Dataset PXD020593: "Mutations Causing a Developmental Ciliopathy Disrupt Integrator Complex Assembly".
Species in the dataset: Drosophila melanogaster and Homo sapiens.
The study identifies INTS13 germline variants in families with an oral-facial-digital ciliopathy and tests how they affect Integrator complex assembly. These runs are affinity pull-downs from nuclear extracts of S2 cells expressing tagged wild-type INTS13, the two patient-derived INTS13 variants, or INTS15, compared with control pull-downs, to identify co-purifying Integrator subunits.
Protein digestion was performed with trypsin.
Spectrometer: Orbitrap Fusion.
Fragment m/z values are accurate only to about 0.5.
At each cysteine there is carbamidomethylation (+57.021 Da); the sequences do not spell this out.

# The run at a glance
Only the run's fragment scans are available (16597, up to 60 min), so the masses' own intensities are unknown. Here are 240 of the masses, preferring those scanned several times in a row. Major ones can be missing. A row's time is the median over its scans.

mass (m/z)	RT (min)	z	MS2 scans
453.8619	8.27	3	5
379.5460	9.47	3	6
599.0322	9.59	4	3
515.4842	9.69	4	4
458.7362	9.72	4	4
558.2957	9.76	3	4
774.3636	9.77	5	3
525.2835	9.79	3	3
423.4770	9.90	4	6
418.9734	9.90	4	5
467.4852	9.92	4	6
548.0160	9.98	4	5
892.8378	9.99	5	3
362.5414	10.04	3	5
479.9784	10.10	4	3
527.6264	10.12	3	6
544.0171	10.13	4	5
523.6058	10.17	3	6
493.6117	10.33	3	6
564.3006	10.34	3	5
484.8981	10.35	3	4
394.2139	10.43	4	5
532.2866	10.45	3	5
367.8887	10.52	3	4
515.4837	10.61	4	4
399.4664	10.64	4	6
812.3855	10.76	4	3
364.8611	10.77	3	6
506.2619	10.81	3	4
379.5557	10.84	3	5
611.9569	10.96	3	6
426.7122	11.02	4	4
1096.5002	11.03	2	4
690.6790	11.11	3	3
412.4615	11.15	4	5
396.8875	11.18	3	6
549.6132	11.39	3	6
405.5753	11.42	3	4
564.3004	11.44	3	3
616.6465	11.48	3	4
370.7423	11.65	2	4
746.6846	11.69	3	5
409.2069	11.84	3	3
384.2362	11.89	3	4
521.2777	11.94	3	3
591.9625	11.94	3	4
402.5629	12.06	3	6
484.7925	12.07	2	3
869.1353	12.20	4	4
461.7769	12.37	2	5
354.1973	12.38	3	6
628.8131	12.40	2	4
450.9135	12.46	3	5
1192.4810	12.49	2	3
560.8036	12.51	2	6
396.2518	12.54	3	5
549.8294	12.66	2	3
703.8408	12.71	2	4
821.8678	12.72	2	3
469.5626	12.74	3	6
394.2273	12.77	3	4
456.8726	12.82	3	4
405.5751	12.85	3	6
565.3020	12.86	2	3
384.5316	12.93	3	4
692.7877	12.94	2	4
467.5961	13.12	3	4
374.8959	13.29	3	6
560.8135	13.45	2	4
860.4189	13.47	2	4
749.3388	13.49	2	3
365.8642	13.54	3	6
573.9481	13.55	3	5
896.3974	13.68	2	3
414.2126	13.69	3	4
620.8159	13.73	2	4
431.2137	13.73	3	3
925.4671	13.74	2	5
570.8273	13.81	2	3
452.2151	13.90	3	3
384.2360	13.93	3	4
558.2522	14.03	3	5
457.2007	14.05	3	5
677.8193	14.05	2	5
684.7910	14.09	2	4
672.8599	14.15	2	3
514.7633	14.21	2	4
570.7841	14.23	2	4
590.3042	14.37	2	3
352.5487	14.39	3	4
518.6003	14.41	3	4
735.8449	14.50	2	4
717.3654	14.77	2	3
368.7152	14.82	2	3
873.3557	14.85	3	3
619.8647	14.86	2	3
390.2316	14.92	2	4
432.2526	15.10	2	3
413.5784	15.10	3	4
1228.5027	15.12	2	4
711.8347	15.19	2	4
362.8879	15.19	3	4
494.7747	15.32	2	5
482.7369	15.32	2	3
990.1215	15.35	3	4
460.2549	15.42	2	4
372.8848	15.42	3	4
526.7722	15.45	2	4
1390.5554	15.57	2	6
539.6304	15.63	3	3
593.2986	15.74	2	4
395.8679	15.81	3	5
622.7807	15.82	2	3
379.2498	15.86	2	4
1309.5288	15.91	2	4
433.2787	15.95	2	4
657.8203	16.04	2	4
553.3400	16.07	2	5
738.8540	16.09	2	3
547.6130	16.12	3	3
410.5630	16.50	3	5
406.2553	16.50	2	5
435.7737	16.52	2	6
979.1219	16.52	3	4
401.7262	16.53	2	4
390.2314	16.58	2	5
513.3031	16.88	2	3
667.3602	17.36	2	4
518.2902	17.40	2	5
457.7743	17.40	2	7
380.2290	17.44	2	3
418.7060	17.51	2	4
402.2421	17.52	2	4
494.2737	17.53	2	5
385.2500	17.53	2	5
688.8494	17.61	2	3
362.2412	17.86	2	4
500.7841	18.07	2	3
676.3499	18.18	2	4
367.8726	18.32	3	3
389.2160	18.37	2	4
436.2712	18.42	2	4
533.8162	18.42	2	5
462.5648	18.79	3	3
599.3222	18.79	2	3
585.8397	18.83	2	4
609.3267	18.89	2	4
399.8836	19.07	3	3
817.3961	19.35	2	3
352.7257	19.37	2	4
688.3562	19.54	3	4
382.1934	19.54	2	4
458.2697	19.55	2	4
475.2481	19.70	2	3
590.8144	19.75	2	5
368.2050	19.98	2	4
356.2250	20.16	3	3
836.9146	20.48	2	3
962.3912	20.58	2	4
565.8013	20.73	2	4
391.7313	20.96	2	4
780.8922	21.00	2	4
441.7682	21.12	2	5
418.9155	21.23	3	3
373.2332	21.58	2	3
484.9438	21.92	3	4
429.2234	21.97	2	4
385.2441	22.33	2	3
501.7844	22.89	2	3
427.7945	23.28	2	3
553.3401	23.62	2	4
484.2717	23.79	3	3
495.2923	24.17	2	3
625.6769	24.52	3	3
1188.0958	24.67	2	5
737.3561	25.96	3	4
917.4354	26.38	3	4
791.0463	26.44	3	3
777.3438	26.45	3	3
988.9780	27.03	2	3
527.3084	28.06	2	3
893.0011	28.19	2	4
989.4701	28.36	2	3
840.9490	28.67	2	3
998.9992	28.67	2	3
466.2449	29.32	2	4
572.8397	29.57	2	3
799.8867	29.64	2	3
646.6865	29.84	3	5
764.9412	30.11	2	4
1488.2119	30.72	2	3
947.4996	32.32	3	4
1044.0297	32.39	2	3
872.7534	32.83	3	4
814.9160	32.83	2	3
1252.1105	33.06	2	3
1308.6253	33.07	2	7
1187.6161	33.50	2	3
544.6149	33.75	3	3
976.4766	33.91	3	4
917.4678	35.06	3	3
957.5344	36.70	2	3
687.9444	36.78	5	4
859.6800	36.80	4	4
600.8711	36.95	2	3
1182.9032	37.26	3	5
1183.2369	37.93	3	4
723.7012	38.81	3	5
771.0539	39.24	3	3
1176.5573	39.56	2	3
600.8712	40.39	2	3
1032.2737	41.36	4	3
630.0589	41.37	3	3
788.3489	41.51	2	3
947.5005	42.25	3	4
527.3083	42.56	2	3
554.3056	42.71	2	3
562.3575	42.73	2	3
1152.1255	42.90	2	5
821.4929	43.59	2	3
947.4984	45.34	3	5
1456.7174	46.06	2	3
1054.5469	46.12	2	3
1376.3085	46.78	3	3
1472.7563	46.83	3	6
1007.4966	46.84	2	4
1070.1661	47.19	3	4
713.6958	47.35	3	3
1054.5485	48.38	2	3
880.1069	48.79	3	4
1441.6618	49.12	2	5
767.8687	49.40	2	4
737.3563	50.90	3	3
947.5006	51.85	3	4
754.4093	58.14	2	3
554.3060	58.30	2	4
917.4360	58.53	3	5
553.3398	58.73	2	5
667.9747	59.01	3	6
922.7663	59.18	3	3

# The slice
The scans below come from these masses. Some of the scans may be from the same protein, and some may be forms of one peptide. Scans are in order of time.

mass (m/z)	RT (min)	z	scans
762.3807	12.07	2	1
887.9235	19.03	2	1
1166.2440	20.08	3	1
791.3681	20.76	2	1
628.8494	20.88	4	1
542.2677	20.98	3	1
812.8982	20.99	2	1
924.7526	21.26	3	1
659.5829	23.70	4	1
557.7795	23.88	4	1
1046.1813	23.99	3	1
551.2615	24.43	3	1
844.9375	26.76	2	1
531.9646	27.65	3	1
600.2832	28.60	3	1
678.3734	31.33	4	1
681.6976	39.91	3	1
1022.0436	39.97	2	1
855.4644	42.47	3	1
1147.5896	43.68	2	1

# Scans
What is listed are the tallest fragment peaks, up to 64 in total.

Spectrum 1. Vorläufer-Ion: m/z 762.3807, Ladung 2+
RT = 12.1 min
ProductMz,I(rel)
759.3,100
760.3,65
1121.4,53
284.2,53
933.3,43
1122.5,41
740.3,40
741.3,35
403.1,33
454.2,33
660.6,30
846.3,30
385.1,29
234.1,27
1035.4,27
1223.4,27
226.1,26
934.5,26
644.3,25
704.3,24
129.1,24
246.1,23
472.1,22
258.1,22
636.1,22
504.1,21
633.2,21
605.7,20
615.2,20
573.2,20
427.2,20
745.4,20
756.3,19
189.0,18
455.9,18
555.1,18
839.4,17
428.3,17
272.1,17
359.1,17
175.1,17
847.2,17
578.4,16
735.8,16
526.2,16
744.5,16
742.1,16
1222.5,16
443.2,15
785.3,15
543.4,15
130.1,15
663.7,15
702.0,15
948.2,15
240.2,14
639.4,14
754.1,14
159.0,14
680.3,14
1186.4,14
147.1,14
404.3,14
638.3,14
Fragment ions: 147.1 y1 +K, 234.1 y2 +S, 759.3 y8, 846.3 y9 +S, 933.3 y10 +S, 1121.4 y12 +ST, 1222.5 y13 +T, 189.0 b2 +ST, 403.1 b4 +IT, 129.1 y1-H2O, 644.3 y7-H2O, 284.2 b3-H2O, 385.1 b4-H2O, 472.1 b5-H2O, 573.2 b6-H2O, 847.2 y9 isotope, 1122.5 y12 isotope
Peptide: STITSTSSPGSNAVSK 99%
Source protein: LD23835p (BubR1, Q7KN56)

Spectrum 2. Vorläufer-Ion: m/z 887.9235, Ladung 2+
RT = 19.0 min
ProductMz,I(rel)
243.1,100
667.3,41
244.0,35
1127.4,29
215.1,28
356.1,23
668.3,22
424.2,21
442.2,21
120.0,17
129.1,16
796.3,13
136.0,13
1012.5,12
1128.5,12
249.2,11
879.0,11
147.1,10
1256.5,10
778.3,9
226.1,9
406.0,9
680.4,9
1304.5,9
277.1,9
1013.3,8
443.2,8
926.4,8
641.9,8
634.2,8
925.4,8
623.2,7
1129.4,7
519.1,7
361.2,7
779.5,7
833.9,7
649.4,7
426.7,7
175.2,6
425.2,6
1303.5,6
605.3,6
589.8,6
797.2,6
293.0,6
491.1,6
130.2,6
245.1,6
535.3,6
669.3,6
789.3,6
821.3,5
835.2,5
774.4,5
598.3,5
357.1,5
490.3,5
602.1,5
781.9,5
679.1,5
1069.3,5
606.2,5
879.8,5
Fragment ions: 147.1 y1 +K, 442.2 y4 +PTP, 667.3 y6 +PQ, 796.3 y7 +E, 925.4 y8 +E, 1012.5 y9 +S, 1127.4 y10 +D, 1256.5 y11 +E, 243.1 b2 +IE, 356.1 b3 +I, 519.1 b4 +Y, 226.1 y2-H2O, 424.2 y4-H2O, 649.4 y6-H2O, 778.3 y7-H2O, 215.1 a2, 491.1 a4, 879.0 parent-H2O++, 136.0 Y immonium, 357.1 b3 isotope, 443.2 y4 isotope, 668.3 y6 isotope, 797.2 y7 isotope, 1013.3 y9 isotope, 1128.5 y10 isotope
Peptide: IEIYEDSEEPQPTPK 99%
Source protein: LD23835p (BubR1, Q7KN56)

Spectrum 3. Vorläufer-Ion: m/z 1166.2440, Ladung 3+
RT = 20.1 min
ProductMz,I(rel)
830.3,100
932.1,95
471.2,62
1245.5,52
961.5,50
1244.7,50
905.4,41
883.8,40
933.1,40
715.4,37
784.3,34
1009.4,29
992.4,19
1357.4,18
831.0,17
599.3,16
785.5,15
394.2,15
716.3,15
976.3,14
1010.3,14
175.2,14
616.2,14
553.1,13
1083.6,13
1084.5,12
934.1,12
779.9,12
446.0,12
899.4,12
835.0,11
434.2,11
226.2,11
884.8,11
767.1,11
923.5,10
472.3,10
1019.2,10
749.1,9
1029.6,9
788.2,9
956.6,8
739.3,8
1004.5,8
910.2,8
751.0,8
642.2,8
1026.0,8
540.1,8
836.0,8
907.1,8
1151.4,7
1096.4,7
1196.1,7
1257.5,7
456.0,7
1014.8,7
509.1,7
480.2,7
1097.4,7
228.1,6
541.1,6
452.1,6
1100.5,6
Fragment ions: 175.2 y1 +R, 471.2 y4 +PAQ, 715.4 y12++, 751.0 y13++ +A, 835.0 y15++ +PA, 883.8 y16++ +P, 932.1 y17++ +P, 1019.2 y19++ +SS, 1083.6 y20++ +E, 1196.1 y22++ +PQ, 1244.7 y23++ +P, 830.3 y23+++, 1357.4 y25++ +PQ, 905.4 y25+++, 961.5 y27+++ +PA, 616.2 b6, 784.3 b8 +PA, 1009.4 b10 +PQ, 1151.4 b23++, 599.3 b6-NH3, 992.4 b10-NH3, 472.3 y4 isotope, 785.5 b8 isotope, 1010.3 b10 isotope
Peptide: GLTDNDPAPQPPQESSPPPAAPHVQQQQIPAQR 90%
Source protein: Modifier of mdg4 (mod(mdg4), Q86B87)

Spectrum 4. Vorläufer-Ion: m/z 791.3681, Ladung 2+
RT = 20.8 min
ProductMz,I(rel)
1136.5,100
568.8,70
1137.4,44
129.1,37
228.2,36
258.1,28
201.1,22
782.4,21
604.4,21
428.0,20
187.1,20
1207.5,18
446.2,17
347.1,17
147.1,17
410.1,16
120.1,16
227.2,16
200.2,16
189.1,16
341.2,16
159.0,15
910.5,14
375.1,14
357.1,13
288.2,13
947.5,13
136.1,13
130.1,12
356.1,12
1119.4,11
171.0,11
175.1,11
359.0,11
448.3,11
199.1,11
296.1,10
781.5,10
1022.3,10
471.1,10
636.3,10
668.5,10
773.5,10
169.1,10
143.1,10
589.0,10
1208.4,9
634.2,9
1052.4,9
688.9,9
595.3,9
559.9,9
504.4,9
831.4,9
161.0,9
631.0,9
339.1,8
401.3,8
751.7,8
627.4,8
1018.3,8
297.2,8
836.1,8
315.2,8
Fragment ions: 147.1 y1 +K, 347.1 y3 +SL, 448.3 y4 +T, 595.3 y5 +F, 910.5 y8 +EDA, 1136.5 y10 +PE, 568.8 y10++, 1207.5 y11 +A, 604.4 y11++, 189.1 b2 +ST, 375.1 b4 +GE, 446.2 b5 +A, 129.1 y1-H2O, 171.0 b2-H2O, 228.2 b3-H2O, 357.1 b4-H2O, 161.0 a2, 782.4 parent-H2O++, 120.1 F immonium, 1137.4 y10 isotope, 1208.4 y11 isotope
Peptide: STGEAPEEDAFTSLK 99%
Source protein: Telomere-associated protein RIF1 (Rif1, Q9XZ34)

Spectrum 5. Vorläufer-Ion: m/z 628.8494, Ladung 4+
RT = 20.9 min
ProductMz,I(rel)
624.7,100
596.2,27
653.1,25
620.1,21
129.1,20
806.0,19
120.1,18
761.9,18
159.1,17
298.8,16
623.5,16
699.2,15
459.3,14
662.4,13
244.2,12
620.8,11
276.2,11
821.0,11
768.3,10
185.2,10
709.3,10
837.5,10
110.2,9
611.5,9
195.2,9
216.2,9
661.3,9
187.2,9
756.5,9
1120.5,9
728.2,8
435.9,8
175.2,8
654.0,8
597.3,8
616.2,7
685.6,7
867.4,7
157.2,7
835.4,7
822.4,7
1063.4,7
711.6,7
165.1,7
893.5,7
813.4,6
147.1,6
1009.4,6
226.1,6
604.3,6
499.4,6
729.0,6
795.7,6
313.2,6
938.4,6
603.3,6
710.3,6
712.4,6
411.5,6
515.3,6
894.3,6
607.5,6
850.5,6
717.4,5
Fragment ions: 175.2 y1 +R, 459.3 y4 +GLN, 596.2 y5 +H, 298.8 y5++, 709.3 y6 +I, 893.5 y8 +AL, 1120.5 y10 +VQ, 653.1 y12++ +PS, 623.5 y17+++, 661.3 y18+++ +L, 699.2 y19+++ +N, 728.2 y20+++ +S, 761.9 y21+++ +T, 313.2 b3-H2O, 1063.4 b10-NH3, 435.9 y12+++ or b12+++, 624.7 parent-H2O++++, 110.2 H immonium, 597.3 y5 isotope
Peptide: QTTSNLGHLQKPSVQALIHGLNR 99%
Source protein: 26S proteasome non-ATPase regulatory subunit 14 (Rpn11, Q9V3H2)

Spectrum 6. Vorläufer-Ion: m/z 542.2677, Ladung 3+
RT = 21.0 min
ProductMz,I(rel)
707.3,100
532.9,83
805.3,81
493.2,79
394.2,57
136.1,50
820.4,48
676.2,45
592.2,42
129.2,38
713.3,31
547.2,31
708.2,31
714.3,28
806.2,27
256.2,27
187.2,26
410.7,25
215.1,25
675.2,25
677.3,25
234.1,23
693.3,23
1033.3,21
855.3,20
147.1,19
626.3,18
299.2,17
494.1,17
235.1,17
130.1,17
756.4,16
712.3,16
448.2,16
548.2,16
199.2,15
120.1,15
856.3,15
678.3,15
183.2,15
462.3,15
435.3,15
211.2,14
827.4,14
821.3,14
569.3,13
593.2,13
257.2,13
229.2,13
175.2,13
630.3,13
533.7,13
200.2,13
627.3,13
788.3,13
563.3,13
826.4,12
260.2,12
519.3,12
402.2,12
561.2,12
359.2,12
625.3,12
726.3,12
Fragment ions: 147.1 y1 +K, 234.1 y2 +S, 394.2 y3 +C, 493.2 y4 +V, 592.2 y5 +V, 707.3 y6 +D, 820.4 y7 +I, 410.7 y7++, 675.2 y12++, 448.2 b4, 547.2 b5 +V, 676.2 b6 +E, 805.3 b7 +E, 1033.3 b9 +ID, 519.3 a5, 120.1 F immonium, 494.1 y4 isotope, 593.2 y5 isotope, 677.3 b6 isotope, 708.2 y6 isotope, 806.2 b7 isotope, 821.3 y7 isotope
Peptide: KFGDVEEIDVVCSK 99%
Source protein: DNA-binding protein modulo (mod, P13469)

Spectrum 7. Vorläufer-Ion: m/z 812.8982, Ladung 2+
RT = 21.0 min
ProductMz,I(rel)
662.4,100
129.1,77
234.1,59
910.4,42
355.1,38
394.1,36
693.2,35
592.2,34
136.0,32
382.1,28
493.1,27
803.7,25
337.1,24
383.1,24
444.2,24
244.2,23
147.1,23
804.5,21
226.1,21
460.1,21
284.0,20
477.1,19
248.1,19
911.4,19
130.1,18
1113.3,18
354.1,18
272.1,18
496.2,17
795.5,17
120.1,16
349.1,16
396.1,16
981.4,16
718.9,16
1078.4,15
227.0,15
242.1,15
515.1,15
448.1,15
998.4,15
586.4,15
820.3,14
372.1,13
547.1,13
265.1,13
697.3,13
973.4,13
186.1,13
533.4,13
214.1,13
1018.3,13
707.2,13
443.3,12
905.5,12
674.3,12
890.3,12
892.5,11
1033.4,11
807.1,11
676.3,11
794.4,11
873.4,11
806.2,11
The same neutral mass as scan 6, at another charge and at about the same time. Shared peaks include that scan's b9, y1, y2, y3, y4, y5, y6 and y7.
Fragment ions: 147.1 y1 +K, 234.1 y2 +S, 394.1 y3 +C, 493.1 y4 +V, 592.2 y5 +V, 707.2 y6 +D, 820.3 y7 +I, 1078.4 y9 +EE, 448.1 b4, 547.1 b5 +V, 676.3 b6 +E, 1033.4 b9 +EID, 129.1 y1-H2O, 248.1 a2, 120.1 F immonium
Peptide: KFGDVEEIDVVCSK 99%
Source protein: DNA-binding protein modulo (mod, P13469)

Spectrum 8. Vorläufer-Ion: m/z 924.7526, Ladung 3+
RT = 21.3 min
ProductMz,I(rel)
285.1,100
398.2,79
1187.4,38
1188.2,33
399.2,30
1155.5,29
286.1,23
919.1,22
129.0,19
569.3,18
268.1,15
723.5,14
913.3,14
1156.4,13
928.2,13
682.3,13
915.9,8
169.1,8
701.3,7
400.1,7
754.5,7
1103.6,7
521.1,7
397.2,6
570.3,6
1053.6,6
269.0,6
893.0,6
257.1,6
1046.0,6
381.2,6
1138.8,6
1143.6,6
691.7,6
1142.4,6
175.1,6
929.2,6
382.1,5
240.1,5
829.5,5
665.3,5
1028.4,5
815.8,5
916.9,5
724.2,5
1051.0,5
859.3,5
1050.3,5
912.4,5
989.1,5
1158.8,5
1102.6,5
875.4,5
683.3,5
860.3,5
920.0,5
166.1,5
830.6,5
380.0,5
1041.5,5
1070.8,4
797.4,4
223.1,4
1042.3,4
Fragment ions: 175.1 y1 +R, 569.3 y5, 285.1 y5++, 682.3 y6 +I, 797.4 y7 +D, 912.4 y8 +D, 257.1 b2 +KQ, 129.0 b2++, 1155.5 b11, 701.3 b13++ +MD, 815.8 b15++ +ND, 1046.0 b19++, 1102.6 b20++ +I, 240.1 b2-NH3, 919.1 parent-H2O+++, 570.3 y5 isotope, 683.3 y6 isotope, 1156.4 b11 isotope
Peptide: KQEATDRPDGGMDNDDDDDIPLLAR 99%
Source protein: DNA topoisomerase 1 (Top1, P30189)

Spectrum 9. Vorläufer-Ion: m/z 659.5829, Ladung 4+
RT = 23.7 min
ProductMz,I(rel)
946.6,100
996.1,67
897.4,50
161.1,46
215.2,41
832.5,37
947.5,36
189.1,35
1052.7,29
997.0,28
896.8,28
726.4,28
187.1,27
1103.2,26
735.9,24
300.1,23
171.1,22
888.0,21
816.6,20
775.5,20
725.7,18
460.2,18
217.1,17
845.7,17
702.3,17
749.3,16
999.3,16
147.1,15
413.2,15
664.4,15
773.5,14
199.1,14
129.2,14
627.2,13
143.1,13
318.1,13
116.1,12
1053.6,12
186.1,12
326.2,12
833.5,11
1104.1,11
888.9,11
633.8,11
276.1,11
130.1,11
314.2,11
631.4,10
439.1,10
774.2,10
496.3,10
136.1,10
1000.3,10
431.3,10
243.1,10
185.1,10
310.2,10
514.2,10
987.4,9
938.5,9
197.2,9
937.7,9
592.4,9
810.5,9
Fragment ions: 147.1 y1 +K, 276.1 y2 +E, 460.2 y4 +AL, 749.3 y7 +SSD, 999.3 y9 +SY, 725.7 y13++, 775.5 y14++ +V, 832.5 y15++ +N, 897.4 y16++ +E, 946.6 y17++ +V, 996.1 y18++ +V, 1052.7 y19++ +L, 702.3 y19+++, 1103.2 y20++ +T, 735.9 y20+++, 845.7 y23+++ +SEL, 189.1 b2 +TS, 318.1 b3 +E, 431.3 b4 +L, 129.2 y1-H2O, 171.1 b2-H2O, 300.1 b3-H2O, 413.2 b4-H2O, 514.2 b5-H2O, 161.1 a2, 136.1 Y immonium, 1000.3 y9 isotope
Peptide: TSELTLVVENVGKHESYSSDALEK 99%
Source protein: DNA-binding protein modulo (mod, P13469)

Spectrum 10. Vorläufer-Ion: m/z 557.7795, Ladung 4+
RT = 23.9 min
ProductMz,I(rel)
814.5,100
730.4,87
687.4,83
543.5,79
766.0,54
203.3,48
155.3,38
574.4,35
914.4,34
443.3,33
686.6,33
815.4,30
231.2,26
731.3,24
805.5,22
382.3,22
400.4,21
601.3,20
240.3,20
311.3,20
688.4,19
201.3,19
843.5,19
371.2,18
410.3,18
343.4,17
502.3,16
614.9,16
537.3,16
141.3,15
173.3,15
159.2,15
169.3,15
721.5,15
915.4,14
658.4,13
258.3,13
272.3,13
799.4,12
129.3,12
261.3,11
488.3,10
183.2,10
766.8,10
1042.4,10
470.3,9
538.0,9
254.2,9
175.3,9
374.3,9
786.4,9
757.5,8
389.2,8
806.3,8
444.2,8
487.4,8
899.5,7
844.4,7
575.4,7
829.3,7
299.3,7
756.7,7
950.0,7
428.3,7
Fragment ions: 175.3 y1 +R, 443.3 y3 +HM, 686.6 y5 +KD, 799.4 y6 +L, 400.4 y6++, 914.4 y7 +D, 1042.4 y8 +Q, 614.9 y9++ +W, 730.4 y12++ +SGS, 487.4 y12+++, 766.0 y13++ +A, 814.5 y14++ +P, 543.5 y14+++, 899.5 y16++ +GL, 950.0 y17++ +T, 231.2 b2 +VM, 488.3 b5 +VTG, 601.3 b6 +L, 470.3 b5-H2O, 203.3 a2, 159.2 W immonium, 444.2 y3 isotope, 915.4 y7 isotope
Peptide: VMVTGLPASGSWQDLKDHMR 99%
Source protein: LD40489p (SF2, Q9V3W7)

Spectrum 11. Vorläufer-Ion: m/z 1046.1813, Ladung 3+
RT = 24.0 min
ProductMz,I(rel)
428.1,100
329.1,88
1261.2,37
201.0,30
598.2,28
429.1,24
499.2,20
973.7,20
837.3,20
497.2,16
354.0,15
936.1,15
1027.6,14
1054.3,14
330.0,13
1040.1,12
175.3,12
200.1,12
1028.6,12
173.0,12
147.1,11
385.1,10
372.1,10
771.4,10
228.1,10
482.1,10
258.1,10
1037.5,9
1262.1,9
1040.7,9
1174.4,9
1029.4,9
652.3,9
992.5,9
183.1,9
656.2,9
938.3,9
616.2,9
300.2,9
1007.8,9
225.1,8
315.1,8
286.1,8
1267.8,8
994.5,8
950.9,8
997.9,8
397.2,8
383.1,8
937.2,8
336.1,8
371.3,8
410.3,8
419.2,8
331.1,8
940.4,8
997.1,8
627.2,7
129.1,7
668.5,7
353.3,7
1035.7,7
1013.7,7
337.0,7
Fragment ions: 147.1 y1 +K, 499.2 y5, 627.2 y6 +Q, 837.3 y8 +PI, 419.2 y8++, 938.3 y9 +T, 940.4 y18++, 1054.3 y20++ +LN, 1261.2 y24++, 201.0 b2 +AE, 329.1 b3 +Q, 616.2 b6 +VST, 129.1 y1-H2O, 183.1 b2-H2O, 497.2 b5-H2O, 598.2 b6-H2O, 997.1 b19-H2O++, 173.0 a2, 428.1 y4 or b4
Peptide: AEQVSTPTSELNELTGTDHTSTPIQAPPSK 90%
Source protein: Telomere-associated protein RIF1 (Rif1, Q9XZ34)

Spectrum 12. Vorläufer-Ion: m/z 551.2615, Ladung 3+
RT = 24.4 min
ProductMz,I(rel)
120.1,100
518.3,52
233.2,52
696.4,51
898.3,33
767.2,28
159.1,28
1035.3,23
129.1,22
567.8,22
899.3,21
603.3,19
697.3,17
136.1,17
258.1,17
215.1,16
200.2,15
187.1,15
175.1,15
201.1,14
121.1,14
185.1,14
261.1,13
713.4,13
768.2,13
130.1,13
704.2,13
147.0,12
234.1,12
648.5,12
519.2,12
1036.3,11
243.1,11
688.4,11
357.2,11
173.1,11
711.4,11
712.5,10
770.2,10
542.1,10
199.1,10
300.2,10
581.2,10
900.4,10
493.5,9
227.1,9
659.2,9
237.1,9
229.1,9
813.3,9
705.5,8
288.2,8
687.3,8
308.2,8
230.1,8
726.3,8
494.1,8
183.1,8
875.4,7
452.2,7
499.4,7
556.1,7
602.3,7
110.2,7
Fragment ions: 175.1 y1 +R, 452.2 y3 +NY, 581.2 y4 +E, 767.2 y6 +AD, 898.3 y7 +M, 1035.3 y8 +H, 567.8 y9++ +V, 603.3 y10++ +A, 261.1 b2 +FL, 243.1 b2-H2O, 233.2 a2, 518.3 b4 or y8++, 696.4 y5 or y11++, 110.2 H immonium, 120.1 F immonium, 136.1 Y immonium, 159.1 W immonium, 768.2 y6 isotope, 899.3 y7 isotope, 1036.3 y8 isotope
Peptide: FLWAVHMADENYR 99%
Source protein: DNA topoisomerase 1 (Top1, P30189)

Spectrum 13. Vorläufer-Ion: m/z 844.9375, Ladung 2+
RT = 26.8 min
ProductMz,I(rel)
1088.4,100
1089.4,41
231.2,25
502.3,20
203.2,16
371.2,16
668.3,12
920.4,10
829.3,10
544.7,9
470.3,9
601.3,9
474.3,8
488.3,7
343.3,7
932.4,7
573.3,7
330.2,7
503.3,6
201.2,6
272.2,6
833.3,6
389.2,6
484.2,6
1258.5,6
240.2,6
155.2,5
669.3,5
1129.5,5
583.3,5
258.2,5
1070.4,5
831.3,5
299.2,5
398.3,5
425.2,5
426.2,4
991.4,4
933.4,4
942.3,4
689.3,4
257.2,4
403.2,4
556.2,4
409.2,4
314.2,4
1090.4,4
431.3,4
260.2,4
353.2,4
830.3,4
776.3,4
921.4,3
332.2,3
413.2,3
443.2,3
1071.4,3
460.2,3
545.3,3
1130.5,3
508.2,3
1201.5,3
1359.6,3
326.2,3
Compared with scan 10, this peptide measures about 539.23 Da lighter. The peaks in common include that scan's b2, b5 and b6. Shifted by that mass, divided by the ion's charge: that scan's y6 to 260.2 (y2 here), y8 to 503.3 (y4 here), y14++ to 544.7 (y10++ here).
Fragment ions: 260.2 y2 +LK, 503.3 y4 +QD, 689.3 y5 +W, 776.3 y6 +S, 833.3 y7 +G, 920.4 y8 +S, 991.4 y9 +A, 1088.4 y10 +P, 544.7 y10++, 1201.5 y11 +L, 1258.5 y12 +G, 1359.6 y13 +T, 231.2 b2 +VM, 330.2 b3 +V, 431.3 b4 +T, 488.3 b5 +G, 601.3 b6 +L, 1070.4 y10-H2O, 413.2 b4-H2O, 470.3 b5-H2O, 583.3 b6-H2O, 203.2 a2, 403.2 a4, 460.2 a5, 573.3 a6, 921.4 y8 isotope, 1089.4 y10 isotope
Peptide: VMVTGLPASGSWQDLK 99%
Source protein: LD40489p (SF2, Q9V3W7)

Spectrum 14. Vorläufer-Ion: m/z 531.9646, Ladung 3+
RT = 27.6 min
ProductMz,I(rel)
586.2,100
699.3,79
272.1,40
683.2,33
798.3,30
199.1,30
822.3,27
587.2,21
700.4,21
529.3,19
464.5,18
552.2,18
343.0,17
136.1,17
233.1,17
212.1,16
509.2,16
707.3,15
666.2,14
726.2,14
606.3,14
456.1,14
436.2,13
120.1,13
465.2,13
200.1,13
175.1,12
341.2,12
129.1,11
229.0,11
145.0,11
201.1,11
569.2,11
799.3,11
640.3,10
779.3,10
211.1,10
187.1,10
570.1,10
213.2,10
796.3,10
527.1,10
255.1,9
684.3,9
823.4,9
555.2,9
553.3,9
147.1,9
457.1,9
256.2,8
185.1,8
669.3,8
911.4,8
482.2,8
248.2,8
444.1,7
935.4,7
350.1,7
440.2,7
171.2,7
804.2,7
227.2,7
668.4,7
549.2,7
Fragment ions: 175.1 y1 +R, 272.1 y2 +P, 529.3 y4 +QE, 586.2 y5 +G, 699.3 y6 +L, 350.1 y6++, 798.3 y7 +V, 911.4 y8 +L, 456.1 y8++, 227.2 b2 +LI, 341.2 b3 +N, 171.2 b3++, 552.2 b5 +PN, 683.2 b6 +M, 796.3 b7 +L, 255.1 y2-NH3, 569.2 y5-NH3, 199.1 a2, 587.2 y5 isotope, 700.4 y6 isotope, 799.3 y7 isotope
Peptide: LINPNMLVLGQEPR 99%
Source protein: 26S proteasome non-ATPase regulatory subunit 14 (Rpn11, Q9V3H2)

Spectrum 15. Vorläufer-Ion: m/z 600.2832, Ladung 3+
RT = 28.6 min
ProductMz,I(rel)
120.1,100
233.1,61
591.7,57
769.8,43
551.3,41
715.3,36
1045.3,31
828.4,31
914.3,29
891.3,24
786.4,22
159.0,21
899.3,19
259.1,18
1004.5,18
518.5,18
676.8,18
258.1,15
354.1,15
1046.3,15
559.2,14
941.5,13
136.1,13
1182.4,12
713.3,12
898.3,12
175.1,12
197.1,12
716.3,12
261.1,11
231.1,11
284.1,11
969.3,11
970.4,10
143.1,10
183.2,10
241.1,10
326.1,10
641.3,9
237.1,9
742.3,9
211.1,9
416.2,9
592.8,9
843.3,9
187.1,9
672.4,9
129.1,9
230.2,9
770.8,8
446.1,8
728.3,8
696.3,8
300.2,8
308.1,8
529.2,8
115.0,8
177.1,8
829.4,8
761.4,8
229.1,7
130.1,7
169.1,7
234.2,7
Relative to scan 12, the neutral mass is about 147.07 Da heavier. The peaks in common include that scan's b2. Shifted by that mass, divided by the ion's charge: that scan's y4 to 728.3 (y5 here), y6 to 914.3 (y7 here), y7 to 1045.3 (y8 here), y8 to 1182.4 (y9 here), y9++ to 641.3 (y10++ here).
Fragment ions: 300.2 y4++, 728.3 y5 +E, 843.3 y6 +D, 914.3 y7 +A, 1045.3 y8 +M, 1182.4 y9 +H, 591.7 y9++, 641.3 y10++ +V, 676.8 y11++ +A, 769.8 y12++ +W, 551.3 y13+++ +L, 261.1 b2 +FL, 233.1 a2, 120.1 F immonium, 136.1 Y immonium, 159.0 W immonium, 1046.3 y8 isotope
Peptide: FLWAVHMADENYRF 98%
Source protein: DNA topoisomerase 1 (Top1, P30189)

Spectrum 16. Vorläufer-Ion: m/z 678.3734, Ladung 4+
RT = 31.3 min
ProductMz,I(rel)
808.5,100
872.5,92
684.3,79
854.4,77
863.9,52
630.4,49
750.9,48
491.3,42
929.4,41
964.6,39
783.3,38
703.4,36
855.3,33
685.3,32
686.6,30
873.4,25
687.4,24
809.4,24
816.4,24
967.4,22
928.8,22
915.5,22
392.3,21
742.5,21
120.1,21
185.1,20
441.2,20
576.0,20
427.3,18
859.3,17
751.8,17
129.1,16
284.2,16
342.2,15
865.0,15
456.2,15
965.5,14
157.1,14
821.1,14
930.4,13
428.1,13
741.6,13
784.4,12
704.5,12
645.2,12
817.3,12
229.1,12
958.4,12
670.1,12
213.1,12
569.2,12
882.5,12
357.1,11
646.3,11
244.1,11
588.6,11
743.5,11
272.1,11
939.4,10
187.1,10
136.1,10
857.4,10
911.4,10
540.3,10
Fragment ions: 272.1 y2 +PR, 428.1 y3 +R, 491.3 y8++, 630.4 y10++ +YD, 686.6 y11++ +I, 750.9 y12++ +Q, 808.5 y13++ +D, 872.5 y14++ +Q, 964.6 y16++ +AL, 357.1 b3 +RAE, 456.2 b4 +V, 569.2 b5 +L, 684.3 b6 +D, 783.3 b7 +V, 392.3 b7++, 854.4 b8 +A, 967.4 b9 +L, 670.1 b12++ +QDQ, 157.1 y1-H2O, 129.1 a1, 929.4 b16++ or y15++, 136.1 Y immonium, 685.3 b6 isotope, 784.4 b7 isotope, 855.3 b8 isotope
Peptide: RAEVLDVALQDQIYDQLAQLRPR 99%
Source protein: Inositol-3-phosphate synthase (Inos, O97477)

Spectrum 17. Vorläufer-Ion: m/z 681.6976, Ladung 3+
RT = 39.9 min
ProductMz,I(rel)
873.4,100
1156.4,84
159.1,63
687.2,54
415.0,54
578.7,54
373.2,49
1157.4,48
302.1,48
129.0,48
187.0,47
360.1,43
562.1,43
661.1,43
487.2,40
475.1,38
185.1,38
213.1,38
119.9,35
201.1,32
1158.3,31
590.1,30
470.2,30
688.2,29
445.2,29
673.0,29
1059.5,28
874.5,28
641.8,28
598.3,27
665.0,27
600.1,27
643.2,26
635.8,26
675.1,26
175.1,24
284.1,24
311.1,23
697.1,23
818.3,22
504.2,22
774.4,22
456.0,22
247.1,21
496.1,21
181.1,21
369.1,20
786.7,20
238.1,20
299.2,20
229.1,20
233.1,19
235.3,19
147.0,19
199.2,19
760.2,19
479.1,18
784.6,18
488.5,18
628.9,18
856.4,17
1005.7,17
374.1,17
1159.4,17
Fragment ions: 147.0 y1 +K, 373.2 y3 +PE, 487.2 y4 +N, 600.1 y5 +L, 687.2 y6 +S, 873.4 y7 +W, 1059.5 y9 +SV, 1156.4 y10 +P, 578.7 y10++, 635.8 y11++ +I, 187.0 b2 +AD, 302.1 b3 +D, 415.0 b4 +L, 562.1 b5 +F, 661.1 b6 +V, 774.4 b7 +I, 129.0 y1-H2O, 470.2 y4-NH3, 856.4 y7-NH3, 643.2 b6-H2O, 119.9 F immonium, 159.1 W immonium, 374.1 y3 isotope, 688.2 y6 isotope, 874.5 y7 isotope, 1157.4 y10 isotope
Peptide: ADDLFVIIPSVWSLNPEK 99%
Source protein: Telomere-associated protein RIF1 (Rif1, Q9XZ34)

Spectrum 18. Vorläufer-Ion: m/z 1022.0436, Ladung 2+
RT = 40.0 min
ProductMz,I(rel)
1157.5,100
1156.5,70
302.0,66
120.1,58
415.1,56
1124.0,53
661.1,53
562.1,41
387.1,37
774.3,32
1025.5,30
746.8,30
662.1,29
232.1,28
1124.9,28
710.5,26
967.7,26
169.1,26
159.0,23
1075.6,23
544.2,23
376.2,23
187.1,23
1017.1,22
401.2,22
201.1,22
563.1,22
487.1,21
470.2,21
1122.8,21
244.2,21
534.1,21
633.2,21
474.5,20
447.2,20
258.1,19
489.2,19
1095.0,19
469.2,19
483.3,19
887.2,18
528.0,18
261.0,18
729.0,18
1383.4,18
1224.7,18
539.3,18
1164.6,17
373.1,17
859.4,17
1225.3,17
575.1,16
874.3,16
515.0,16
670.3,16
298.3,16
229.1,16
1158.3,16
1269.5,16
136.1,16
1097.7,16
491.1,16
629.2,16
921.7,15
The same neutral mass as scan 17, at another charge and at about the same time. Recurring here: scan 17's b3, b4, b5, b6, b7, y3, y4 and y10.
Fragment ions: 373.1 y3 +PEK, 487.1 y4 +N, 1156.5 y10, 1269.5 y11 +I, 187.1 b2 +AD, 302.0 b3 +D, 415.1 b4 +L, 562.1 b5 +F, 661.1 b6 +V, 774.3 b7 +I, 887.2 b8 +I, 258.1 y2-H2O, 469.2 y4-H2O, 544.2 b5-H2O, 387.1 a4, 534.1 a5, 633.2 a6, 859.4 a8, 120.1 F immonium, 662.1 b6 isotope
Peptide: ADDLFVIIPSVWSLNPEK 99%
Source protein: Telomere-associated protein RIF1 (Rif1, Q9XZ34)

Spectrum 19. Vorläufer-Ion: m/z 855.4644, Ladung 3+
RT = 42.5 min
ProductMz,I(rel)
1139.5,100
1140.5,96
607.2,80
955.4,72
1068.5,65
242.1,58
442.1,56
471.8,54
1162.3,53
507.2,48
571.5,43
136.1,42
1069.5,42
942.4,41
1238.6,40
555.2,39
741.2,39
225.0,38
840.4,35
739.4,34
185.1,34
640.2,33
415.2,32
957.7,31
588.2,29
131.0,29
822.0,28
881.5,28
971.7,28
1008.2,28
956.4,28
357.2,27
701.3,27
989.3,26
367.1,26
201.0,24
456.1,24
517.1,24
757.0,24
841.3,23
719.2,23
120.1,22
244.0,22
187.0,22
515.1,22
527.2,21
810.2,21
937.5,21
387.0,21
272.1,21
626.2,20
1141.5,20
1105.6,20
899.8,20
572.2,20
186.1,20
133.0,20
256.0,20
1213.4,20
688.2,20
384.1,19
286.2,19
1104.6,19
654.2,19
Fragment ions: 442.1 y4, 555.2 y5 +I, 654.2 y6 +V, 840.4 y8 +VS, 955.4 y9 +D, 1068.5 y10 +L, 1139.5 y11 +A, 1238.6 y12 +V, 989.3 y20++, 1104.6 y22++ +CA, 1162.3 y23++ +D, 242.1 b2 +IQ, 357.2 b3 +D, 517.1 b4 +C, 588.2 b5 +A, 942.4 b9, 1213.4 b12 +AEA, 607.2 b12++, 201.0 y2-NH3, 937.5 y9-H2O, 225.0 b2-NH3, 741.2 y7 or b7-NH3, 841.3 y8 isotope, 956.4 y9 isotope, 1069.5 y10 isotope
Peptide: IQDCAVAALAEALVALDVSVIHSAK 99%
Source protein: Telomere-associated protein RIF1 (Rif1, Q9XZ34)

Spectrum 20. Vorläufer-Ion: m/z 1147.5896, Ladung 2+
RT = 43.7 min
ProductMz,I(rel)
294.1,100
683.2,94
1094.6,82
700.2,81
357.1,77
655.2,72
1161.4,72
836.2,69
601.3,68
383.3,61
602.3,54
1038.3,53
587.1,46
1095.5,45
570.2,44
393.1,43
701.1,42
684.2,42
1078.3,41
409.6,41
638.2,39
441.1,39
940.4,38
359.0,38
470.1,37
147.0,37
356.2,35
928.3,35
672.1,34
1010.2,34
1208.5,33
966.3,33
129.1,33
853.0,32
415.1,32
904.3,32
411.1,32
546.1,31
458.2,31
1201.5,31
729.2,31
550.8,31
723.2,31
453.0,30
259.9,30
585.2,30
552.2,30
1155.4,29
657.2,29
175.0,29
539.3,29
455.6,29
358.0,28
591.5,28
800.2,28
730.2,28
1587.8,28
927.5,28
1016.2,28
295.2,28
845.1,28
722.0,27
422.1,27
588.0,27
Fragment ions: 147.0 y1 +K, 294.1 y2 +F, 393.1 y3 +V, 966.3 y8, 1094.6 y10 +GA, 359.0 b3 +VMQ, 587.1 b5 +NN, 700.2 b6 +I, 927.5 b8 +VQ, 129.1 y1-H2O, 570.2 b5-NH3, 701.1 b6 isotope, 1095.5 y10 isotope
Peptide: VMQNNIVQCLGAMLDTIVFK 99%
Source protein: 26S proteasome non-ATPase regulatory subunit 14 (Rpn11, Q9V3H2)

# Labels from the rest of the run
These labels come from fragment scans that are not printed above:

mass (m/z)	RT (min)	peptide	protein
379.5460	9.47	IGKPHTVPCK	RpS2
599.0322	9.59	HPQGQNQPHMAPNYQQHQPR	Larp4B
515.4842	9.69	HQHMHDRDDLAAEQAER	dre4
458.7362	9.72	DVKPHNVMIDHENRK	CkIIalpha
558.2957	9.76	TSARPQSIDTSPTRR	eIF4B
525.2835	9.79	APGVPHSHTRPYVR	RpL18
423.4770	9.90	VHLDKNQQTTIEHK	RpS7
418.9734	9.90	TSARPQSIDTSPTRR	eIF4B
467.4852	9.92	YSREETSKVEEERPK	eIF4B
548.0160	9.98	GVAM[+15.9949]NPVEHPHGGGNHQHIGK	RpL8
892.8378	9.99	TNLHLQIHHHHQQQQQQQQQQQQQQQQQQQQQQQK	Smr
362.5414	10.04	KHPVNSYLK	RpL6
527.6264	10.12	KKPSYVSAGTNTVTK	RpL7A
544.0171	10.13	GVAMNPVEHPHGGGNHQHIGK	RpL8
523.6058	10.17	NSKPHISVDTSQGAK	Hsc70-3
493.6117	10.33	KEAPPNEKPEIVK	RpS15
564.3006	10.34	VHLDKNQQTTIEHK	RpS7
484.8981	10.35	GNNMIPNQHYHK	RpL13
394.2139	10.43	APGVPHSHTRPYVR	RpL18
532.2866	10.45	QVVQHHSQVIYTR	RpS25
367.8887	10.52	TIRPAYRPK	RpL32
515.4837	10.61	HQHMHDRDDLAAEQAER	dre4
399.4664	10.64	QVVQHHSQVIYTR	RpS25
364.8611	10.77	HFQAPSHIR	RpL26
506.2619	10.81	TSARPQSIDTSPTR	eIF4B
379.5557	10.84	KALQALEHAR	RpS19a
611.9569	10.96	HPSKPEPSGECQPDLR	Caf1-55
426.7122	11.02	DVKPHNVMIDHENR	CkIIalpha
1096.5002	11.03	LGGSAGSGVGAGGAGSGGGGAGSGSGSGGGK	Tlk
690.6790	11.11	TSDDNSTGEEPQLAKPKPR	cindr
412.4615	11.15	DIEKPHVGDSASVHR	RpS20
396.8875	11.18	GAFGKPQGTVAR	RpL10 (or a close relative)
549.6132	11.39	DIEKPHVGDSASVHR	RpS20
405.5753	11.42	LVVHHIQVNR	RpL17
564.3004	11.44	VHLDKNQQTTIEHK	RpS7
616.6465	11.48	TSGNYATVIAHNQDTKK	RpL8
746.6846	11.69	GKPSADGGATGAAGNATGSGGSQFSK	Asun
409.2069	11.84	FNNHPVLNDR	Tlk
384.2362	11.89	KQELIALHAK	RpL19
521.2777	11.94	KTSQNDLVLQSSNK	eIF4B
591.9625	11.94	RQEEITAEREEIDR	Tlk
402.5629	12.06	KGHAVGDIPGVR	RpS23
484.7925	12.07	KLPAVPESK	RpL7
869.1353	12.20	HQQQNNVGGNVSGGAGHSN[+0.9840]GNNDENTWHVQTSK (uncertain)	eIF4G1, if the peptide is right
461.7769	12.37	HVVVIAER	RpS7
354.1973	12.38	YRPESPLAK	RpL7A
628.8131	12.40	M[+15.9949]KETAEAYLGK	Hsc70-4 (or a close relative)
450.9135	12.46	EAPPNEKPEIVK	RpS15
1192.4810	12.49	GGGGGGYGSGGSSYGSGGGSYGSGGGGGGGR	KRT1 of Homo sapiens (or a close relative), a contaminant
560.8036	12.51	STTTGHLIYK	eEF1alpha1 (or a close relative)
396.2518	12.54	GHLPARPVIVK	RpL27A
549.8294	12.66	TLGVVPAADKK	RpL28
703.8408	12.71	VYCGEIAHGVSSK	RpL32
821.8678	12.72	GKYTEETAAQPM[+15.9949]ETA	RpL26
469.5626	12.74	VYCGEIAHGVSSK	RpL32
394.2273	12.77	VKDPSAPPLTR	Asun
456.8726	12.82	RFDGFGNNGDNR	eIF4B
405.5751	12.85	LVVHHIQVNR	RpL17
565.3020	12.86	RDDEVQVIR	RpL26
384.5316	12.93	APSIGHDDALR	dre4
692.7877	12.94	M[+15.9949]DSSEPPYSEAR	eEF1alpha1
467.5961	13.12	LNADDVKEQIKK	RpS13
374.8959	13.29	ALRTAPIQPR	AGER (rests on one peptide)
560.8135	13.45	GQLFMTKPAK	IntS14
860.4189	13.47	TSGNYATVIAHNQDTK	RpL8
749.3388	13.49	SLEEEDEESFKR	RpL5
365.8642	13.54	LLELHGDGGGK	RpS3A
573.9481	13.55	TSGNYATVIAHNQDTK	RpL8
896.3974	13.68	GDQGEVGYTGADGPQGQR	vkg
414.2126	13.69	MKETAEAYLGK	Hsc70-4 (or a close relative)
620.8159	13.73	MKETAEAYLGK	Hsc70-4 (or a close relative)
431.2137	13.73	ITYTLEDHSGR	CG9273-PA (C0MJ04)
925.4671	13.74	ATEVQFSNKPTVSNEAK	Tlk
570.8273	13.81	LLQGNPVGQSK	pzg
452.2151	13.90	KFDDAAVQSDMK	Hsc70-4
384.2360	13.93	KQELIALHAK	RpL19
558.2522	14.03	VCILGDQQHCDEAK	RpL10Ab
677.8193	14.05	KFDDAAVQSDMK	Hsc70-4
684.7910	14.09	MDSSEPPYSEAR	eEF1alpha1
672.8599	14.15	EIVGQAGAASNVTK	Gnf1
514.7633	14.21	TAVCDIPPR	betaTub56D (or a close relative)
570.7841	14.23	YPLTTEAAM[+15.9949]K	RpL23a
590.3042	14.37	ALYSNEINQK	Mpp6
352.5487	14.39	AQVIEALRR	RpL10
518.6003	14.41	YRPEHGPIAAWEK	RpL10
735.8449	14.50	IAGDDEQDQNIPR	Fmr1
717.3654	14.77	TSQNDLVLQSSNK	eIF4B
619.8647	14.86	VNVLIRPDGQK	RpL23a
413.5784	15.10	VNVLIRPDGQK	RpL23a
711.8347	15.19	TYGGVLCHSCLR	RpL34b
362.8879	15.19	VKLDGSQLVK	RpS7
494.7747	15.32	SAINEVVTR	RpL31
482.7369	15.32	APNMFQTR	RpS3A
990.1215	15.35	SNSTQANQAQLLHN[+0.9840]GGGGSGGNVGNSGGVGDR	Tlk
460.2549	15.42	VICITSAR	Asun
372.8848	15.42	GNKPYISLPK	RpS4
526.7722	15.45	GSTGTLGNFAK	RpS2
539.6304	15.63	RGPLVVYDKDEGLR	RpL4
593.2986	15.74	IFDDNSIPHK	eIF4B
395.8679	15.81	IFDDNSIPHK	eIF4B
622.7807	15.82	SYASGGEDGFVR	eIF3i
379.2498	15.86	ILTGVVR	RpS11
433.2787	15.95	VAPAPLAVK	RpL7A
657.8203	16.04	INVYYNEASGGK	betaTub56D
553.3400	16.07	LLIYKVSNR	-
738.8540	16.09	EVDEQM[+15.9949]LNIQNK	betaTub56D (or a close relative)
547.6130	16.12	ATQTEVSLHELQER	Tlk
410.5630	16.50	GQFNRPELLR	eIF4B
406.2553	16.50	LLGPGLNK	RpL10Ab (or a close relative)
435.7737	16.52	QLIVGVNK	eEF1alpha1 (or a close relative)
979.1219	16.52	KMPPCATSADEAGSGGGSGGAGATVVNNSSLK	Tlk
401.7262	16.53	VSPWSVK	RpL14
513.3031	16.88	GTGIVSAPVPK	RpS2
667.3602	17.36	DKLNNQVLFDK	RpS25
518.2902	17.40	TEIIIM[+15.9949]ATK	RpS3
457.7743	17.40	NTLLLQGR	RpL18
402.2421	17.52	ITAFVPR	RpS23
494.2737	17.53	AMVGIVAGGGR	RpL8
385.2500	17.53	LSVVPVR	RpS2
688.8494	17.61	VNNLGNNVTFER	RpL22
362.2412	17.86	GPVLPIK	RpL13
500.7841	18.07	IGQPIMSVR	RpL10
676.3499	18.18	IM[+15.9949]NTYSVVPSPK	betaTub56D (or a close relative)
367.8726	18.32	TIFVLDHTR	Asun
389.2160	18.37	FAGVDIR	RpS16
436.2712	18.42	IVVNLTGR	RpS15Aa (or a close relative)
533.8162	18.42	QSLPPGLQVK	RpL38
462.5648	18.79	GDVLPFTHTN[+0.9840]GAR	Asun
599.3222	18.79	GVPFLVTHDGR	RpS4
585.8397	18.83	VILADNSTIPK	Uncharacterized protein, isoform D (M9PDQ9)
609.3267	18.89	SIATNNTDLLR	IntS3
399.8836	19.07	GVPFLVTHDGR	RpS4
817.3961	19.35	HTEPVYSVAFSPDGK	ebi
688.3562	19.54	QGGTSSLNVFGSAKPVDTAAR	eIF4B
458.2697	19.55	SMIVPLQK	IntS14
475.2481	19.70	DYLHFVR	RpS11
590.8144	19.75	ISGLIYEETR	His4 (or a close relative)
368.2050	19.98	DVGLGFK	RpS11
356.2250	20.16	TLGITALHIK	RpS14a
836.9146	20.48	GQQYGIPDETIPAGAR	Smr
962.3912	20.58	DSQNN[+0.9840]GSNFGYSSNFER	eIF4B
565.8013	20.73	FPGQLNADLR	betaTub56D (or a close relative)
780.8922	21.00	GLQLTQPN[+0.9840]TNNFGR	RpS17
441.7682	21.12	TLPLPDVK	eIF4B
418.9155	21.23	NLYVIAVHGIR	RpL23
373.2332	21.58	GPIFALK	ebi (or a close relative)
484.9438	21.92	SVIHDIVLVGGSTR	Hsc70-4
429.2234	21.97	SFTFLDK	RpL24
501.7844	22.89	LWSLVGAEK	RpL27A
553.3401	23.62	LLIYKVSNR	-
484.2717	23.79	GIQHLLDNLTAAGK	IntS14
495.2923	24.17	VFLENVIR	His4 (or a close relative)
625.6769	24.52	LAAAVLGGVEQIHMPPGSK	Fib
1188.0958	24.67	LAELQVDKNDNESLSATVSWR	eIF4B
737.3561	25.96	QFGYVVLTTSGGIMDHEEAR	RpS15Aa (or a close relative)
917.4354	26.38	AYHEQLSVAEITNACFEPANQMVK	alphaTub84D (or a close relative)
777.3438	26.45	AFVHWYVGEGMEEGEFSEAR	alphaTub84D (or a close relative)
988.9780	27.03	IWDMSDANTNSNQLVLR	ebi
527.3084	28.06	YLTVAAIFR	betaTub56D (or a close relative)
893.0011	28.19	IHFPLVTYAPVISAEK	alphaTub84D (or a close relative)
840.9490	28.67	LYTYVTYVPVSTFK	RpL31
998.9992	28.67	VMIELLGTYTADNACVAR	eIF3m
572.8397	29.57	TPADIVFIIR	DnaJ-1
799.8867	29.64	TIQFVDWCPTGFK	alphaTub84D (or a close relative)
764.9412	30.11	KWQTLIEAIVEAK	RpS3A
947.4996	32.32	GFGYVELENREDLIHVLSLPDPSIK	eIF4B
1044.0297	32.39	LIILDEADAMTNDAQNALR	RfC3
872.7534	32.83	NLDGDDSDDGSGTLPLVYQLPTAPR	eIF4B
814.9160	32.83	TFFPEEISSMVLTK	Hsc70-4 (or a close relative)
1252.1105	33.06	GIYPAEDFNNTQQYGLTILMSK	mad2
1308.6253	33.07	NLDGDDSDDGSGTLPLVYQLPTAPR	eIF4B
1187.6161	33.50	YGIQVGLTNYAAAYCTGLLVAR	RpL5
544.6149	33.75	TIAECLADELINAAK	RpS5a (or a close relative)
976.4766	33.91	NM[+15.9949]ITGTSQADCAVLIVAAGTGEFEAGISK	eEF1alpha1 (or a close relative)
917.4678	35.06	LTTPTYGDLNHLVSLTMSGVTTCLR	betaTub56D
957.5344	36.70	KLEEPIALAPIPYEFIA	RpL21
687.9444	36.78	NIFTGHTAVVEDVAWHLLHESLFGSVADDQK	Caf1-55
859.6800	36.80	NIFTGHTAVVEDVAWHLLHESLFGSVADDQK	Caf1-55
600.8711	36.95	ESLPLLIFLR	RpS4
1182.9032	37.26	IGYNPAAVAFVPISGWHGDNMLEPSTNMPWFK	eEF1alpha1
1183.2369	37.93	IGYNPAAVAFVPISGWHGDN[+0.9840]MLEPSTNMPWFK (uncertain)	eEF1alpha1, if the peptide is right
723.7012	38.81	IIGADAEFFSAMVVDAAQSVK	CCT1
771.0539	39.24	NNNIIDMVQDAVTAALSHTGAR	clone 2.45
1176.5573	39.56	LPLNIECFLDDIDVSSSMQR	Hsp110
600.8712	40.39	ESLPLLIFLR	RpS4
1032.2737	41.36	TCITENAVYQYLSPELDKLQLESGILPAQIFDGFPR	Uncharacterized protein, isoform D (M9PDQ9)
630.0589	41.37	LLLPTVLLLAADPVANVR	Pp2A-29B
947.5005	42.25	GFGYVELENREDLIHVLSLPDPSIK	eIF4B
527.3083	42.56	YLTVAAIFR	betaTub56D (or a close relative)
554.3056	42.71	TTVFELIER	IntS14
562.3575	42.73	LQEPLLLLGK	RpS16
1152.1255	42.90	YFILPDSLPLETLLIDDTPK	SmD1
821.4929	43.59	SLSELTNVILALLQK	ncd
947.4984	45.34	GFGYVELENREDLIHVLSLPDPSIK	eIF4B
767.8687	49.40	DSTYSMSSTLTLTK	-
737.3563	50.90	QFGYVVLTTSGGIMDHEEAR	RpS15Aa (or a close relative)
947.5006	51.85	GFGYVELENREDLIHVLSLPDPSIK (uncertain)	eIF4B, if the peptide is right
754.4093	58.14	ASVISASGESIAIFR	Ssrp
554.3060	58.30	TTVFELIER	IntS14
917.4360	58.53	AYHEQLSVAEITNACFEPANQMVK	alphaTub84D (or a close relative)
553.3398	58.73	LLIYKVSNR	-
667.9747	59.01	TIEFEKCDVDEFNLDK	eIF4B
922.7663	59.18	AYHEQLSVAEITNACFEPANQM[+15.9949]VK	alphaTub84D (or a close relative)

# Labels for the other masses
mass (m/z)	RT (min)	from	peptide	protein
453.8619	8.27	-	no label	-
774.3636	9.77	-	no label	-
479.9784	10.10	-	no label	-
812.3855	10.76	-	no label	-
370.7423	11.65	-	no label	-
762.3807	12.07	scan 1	STITSTSSPGSNAVSK	BubR1
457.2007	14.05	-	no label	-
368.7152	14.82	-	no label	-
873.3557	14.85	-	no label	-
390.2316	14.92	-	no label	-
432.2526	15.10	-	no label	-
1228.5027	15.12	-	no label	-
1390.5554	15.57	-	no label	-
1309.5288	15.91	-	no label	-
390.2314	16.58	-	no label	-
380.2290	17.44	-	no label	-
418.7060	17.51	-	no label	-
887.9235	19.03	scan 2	IEIYEDSEEPQPTPK	BubR1
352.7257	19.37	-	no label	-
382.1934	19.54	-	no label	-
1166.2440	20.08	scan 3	GLTDNDPAPQPPQESSPPPAAPHVQQQQIPAQR	mod(mdg4)
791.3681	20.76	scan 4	STGEAPEEDAFTSLK	Rif1
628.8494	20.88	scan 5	QTTSNLGHLQKPSVQALIHGLNR	Rpn11
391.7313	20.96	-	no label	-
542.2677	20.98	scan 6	KFGDVEEIDVVCSK	mod
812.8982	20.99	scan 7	KFGDVEEIDVVCSK	mod
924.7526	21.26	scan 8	KQEATDRPDGGMDNDDDDDIPLLAR	Top1
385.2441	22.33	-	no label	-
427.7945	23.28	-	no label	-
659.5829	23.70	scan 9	TSELTLVVENVGKHESYSSDALEK	mod
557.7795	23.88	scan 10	VMVTGLPASGSWQDLKDHMR	SF2
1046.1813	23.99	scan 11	AEQVSTPTSELNELTGTDHTSTPIQAPPSK	Rif1
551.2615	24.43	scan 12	FLWAVHMADENYR	Top1
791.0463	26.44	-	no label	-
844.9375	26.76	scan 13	VMVTGLPASGSWQDLK	SF2
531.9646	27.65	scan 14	LINPNMLVLGQEPR	Rpn11
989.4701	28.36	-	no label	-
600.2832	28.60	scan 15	FLWAVHMADENYRF	Top1
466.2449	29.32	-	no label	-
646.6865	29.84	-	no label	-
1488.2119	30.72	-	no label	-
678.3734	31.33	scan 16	RAEVLDVALQDQIYDQLAQLRPR	Inos
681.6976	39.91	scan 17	ADDLFVIIPSVWSLNPEK	Rif1
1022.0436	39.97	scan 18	ADDLFVIIPSVWSLNPEK	Rif1
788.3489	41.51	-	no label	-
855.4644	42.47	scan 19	IQDCAVAALAEALVALDVSVIHSAK	Rif1
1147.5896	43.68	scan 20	VMQNNIVQCLGAMLDTIVFK	Rpn11
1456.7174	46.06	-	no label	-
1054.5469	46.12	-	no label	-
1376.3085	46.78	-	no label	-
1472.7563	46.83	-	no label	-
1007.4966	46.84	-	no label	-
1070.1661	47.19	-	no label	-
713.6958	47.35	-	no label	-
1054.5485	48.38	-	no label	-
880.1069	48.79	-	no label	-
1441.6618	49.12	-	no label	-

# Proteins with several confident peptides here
- Scans 1 and 2: 2 peptides of LD23835p (BubR1, Q7KN56). These scans cover residues 622-636 and 731-746 of its 1484 residues.
- Scans 4, 11, 17, 18 and 19: 4 peptides of Telomere-associated protein RIF1 (Rif1, Q9XZ34). These scans cover residues 77-101, 691-708, 1027-1056 and 1179-1193 of its 1416 residues.
- Scans 5, 14 and 20: 3 peptides of 26S proteasome non-ATPase regulatory subunit 14 (Rpn11, Q9V3H2). These scans cover residues 160-196 and 289-308 of its 308 residues.
- Scans 6, 7 and 9: 2 peptides of DNA-binding protein modulo (mod, P13469). These scans cover residues 337-360 and 364-377 of its 542 residues.
- Scans 8, 12 and 15: 3 peptides of DNA topoisomerase 1 (Top1, P30189). These scans cover residues 338-362 and 959-972 of its 972 residues.
- Scans 10 and 13: 2 peptides of LD40489p (SF2, Q9V3W7). These scans cover residues 117-136 of its 255 residues.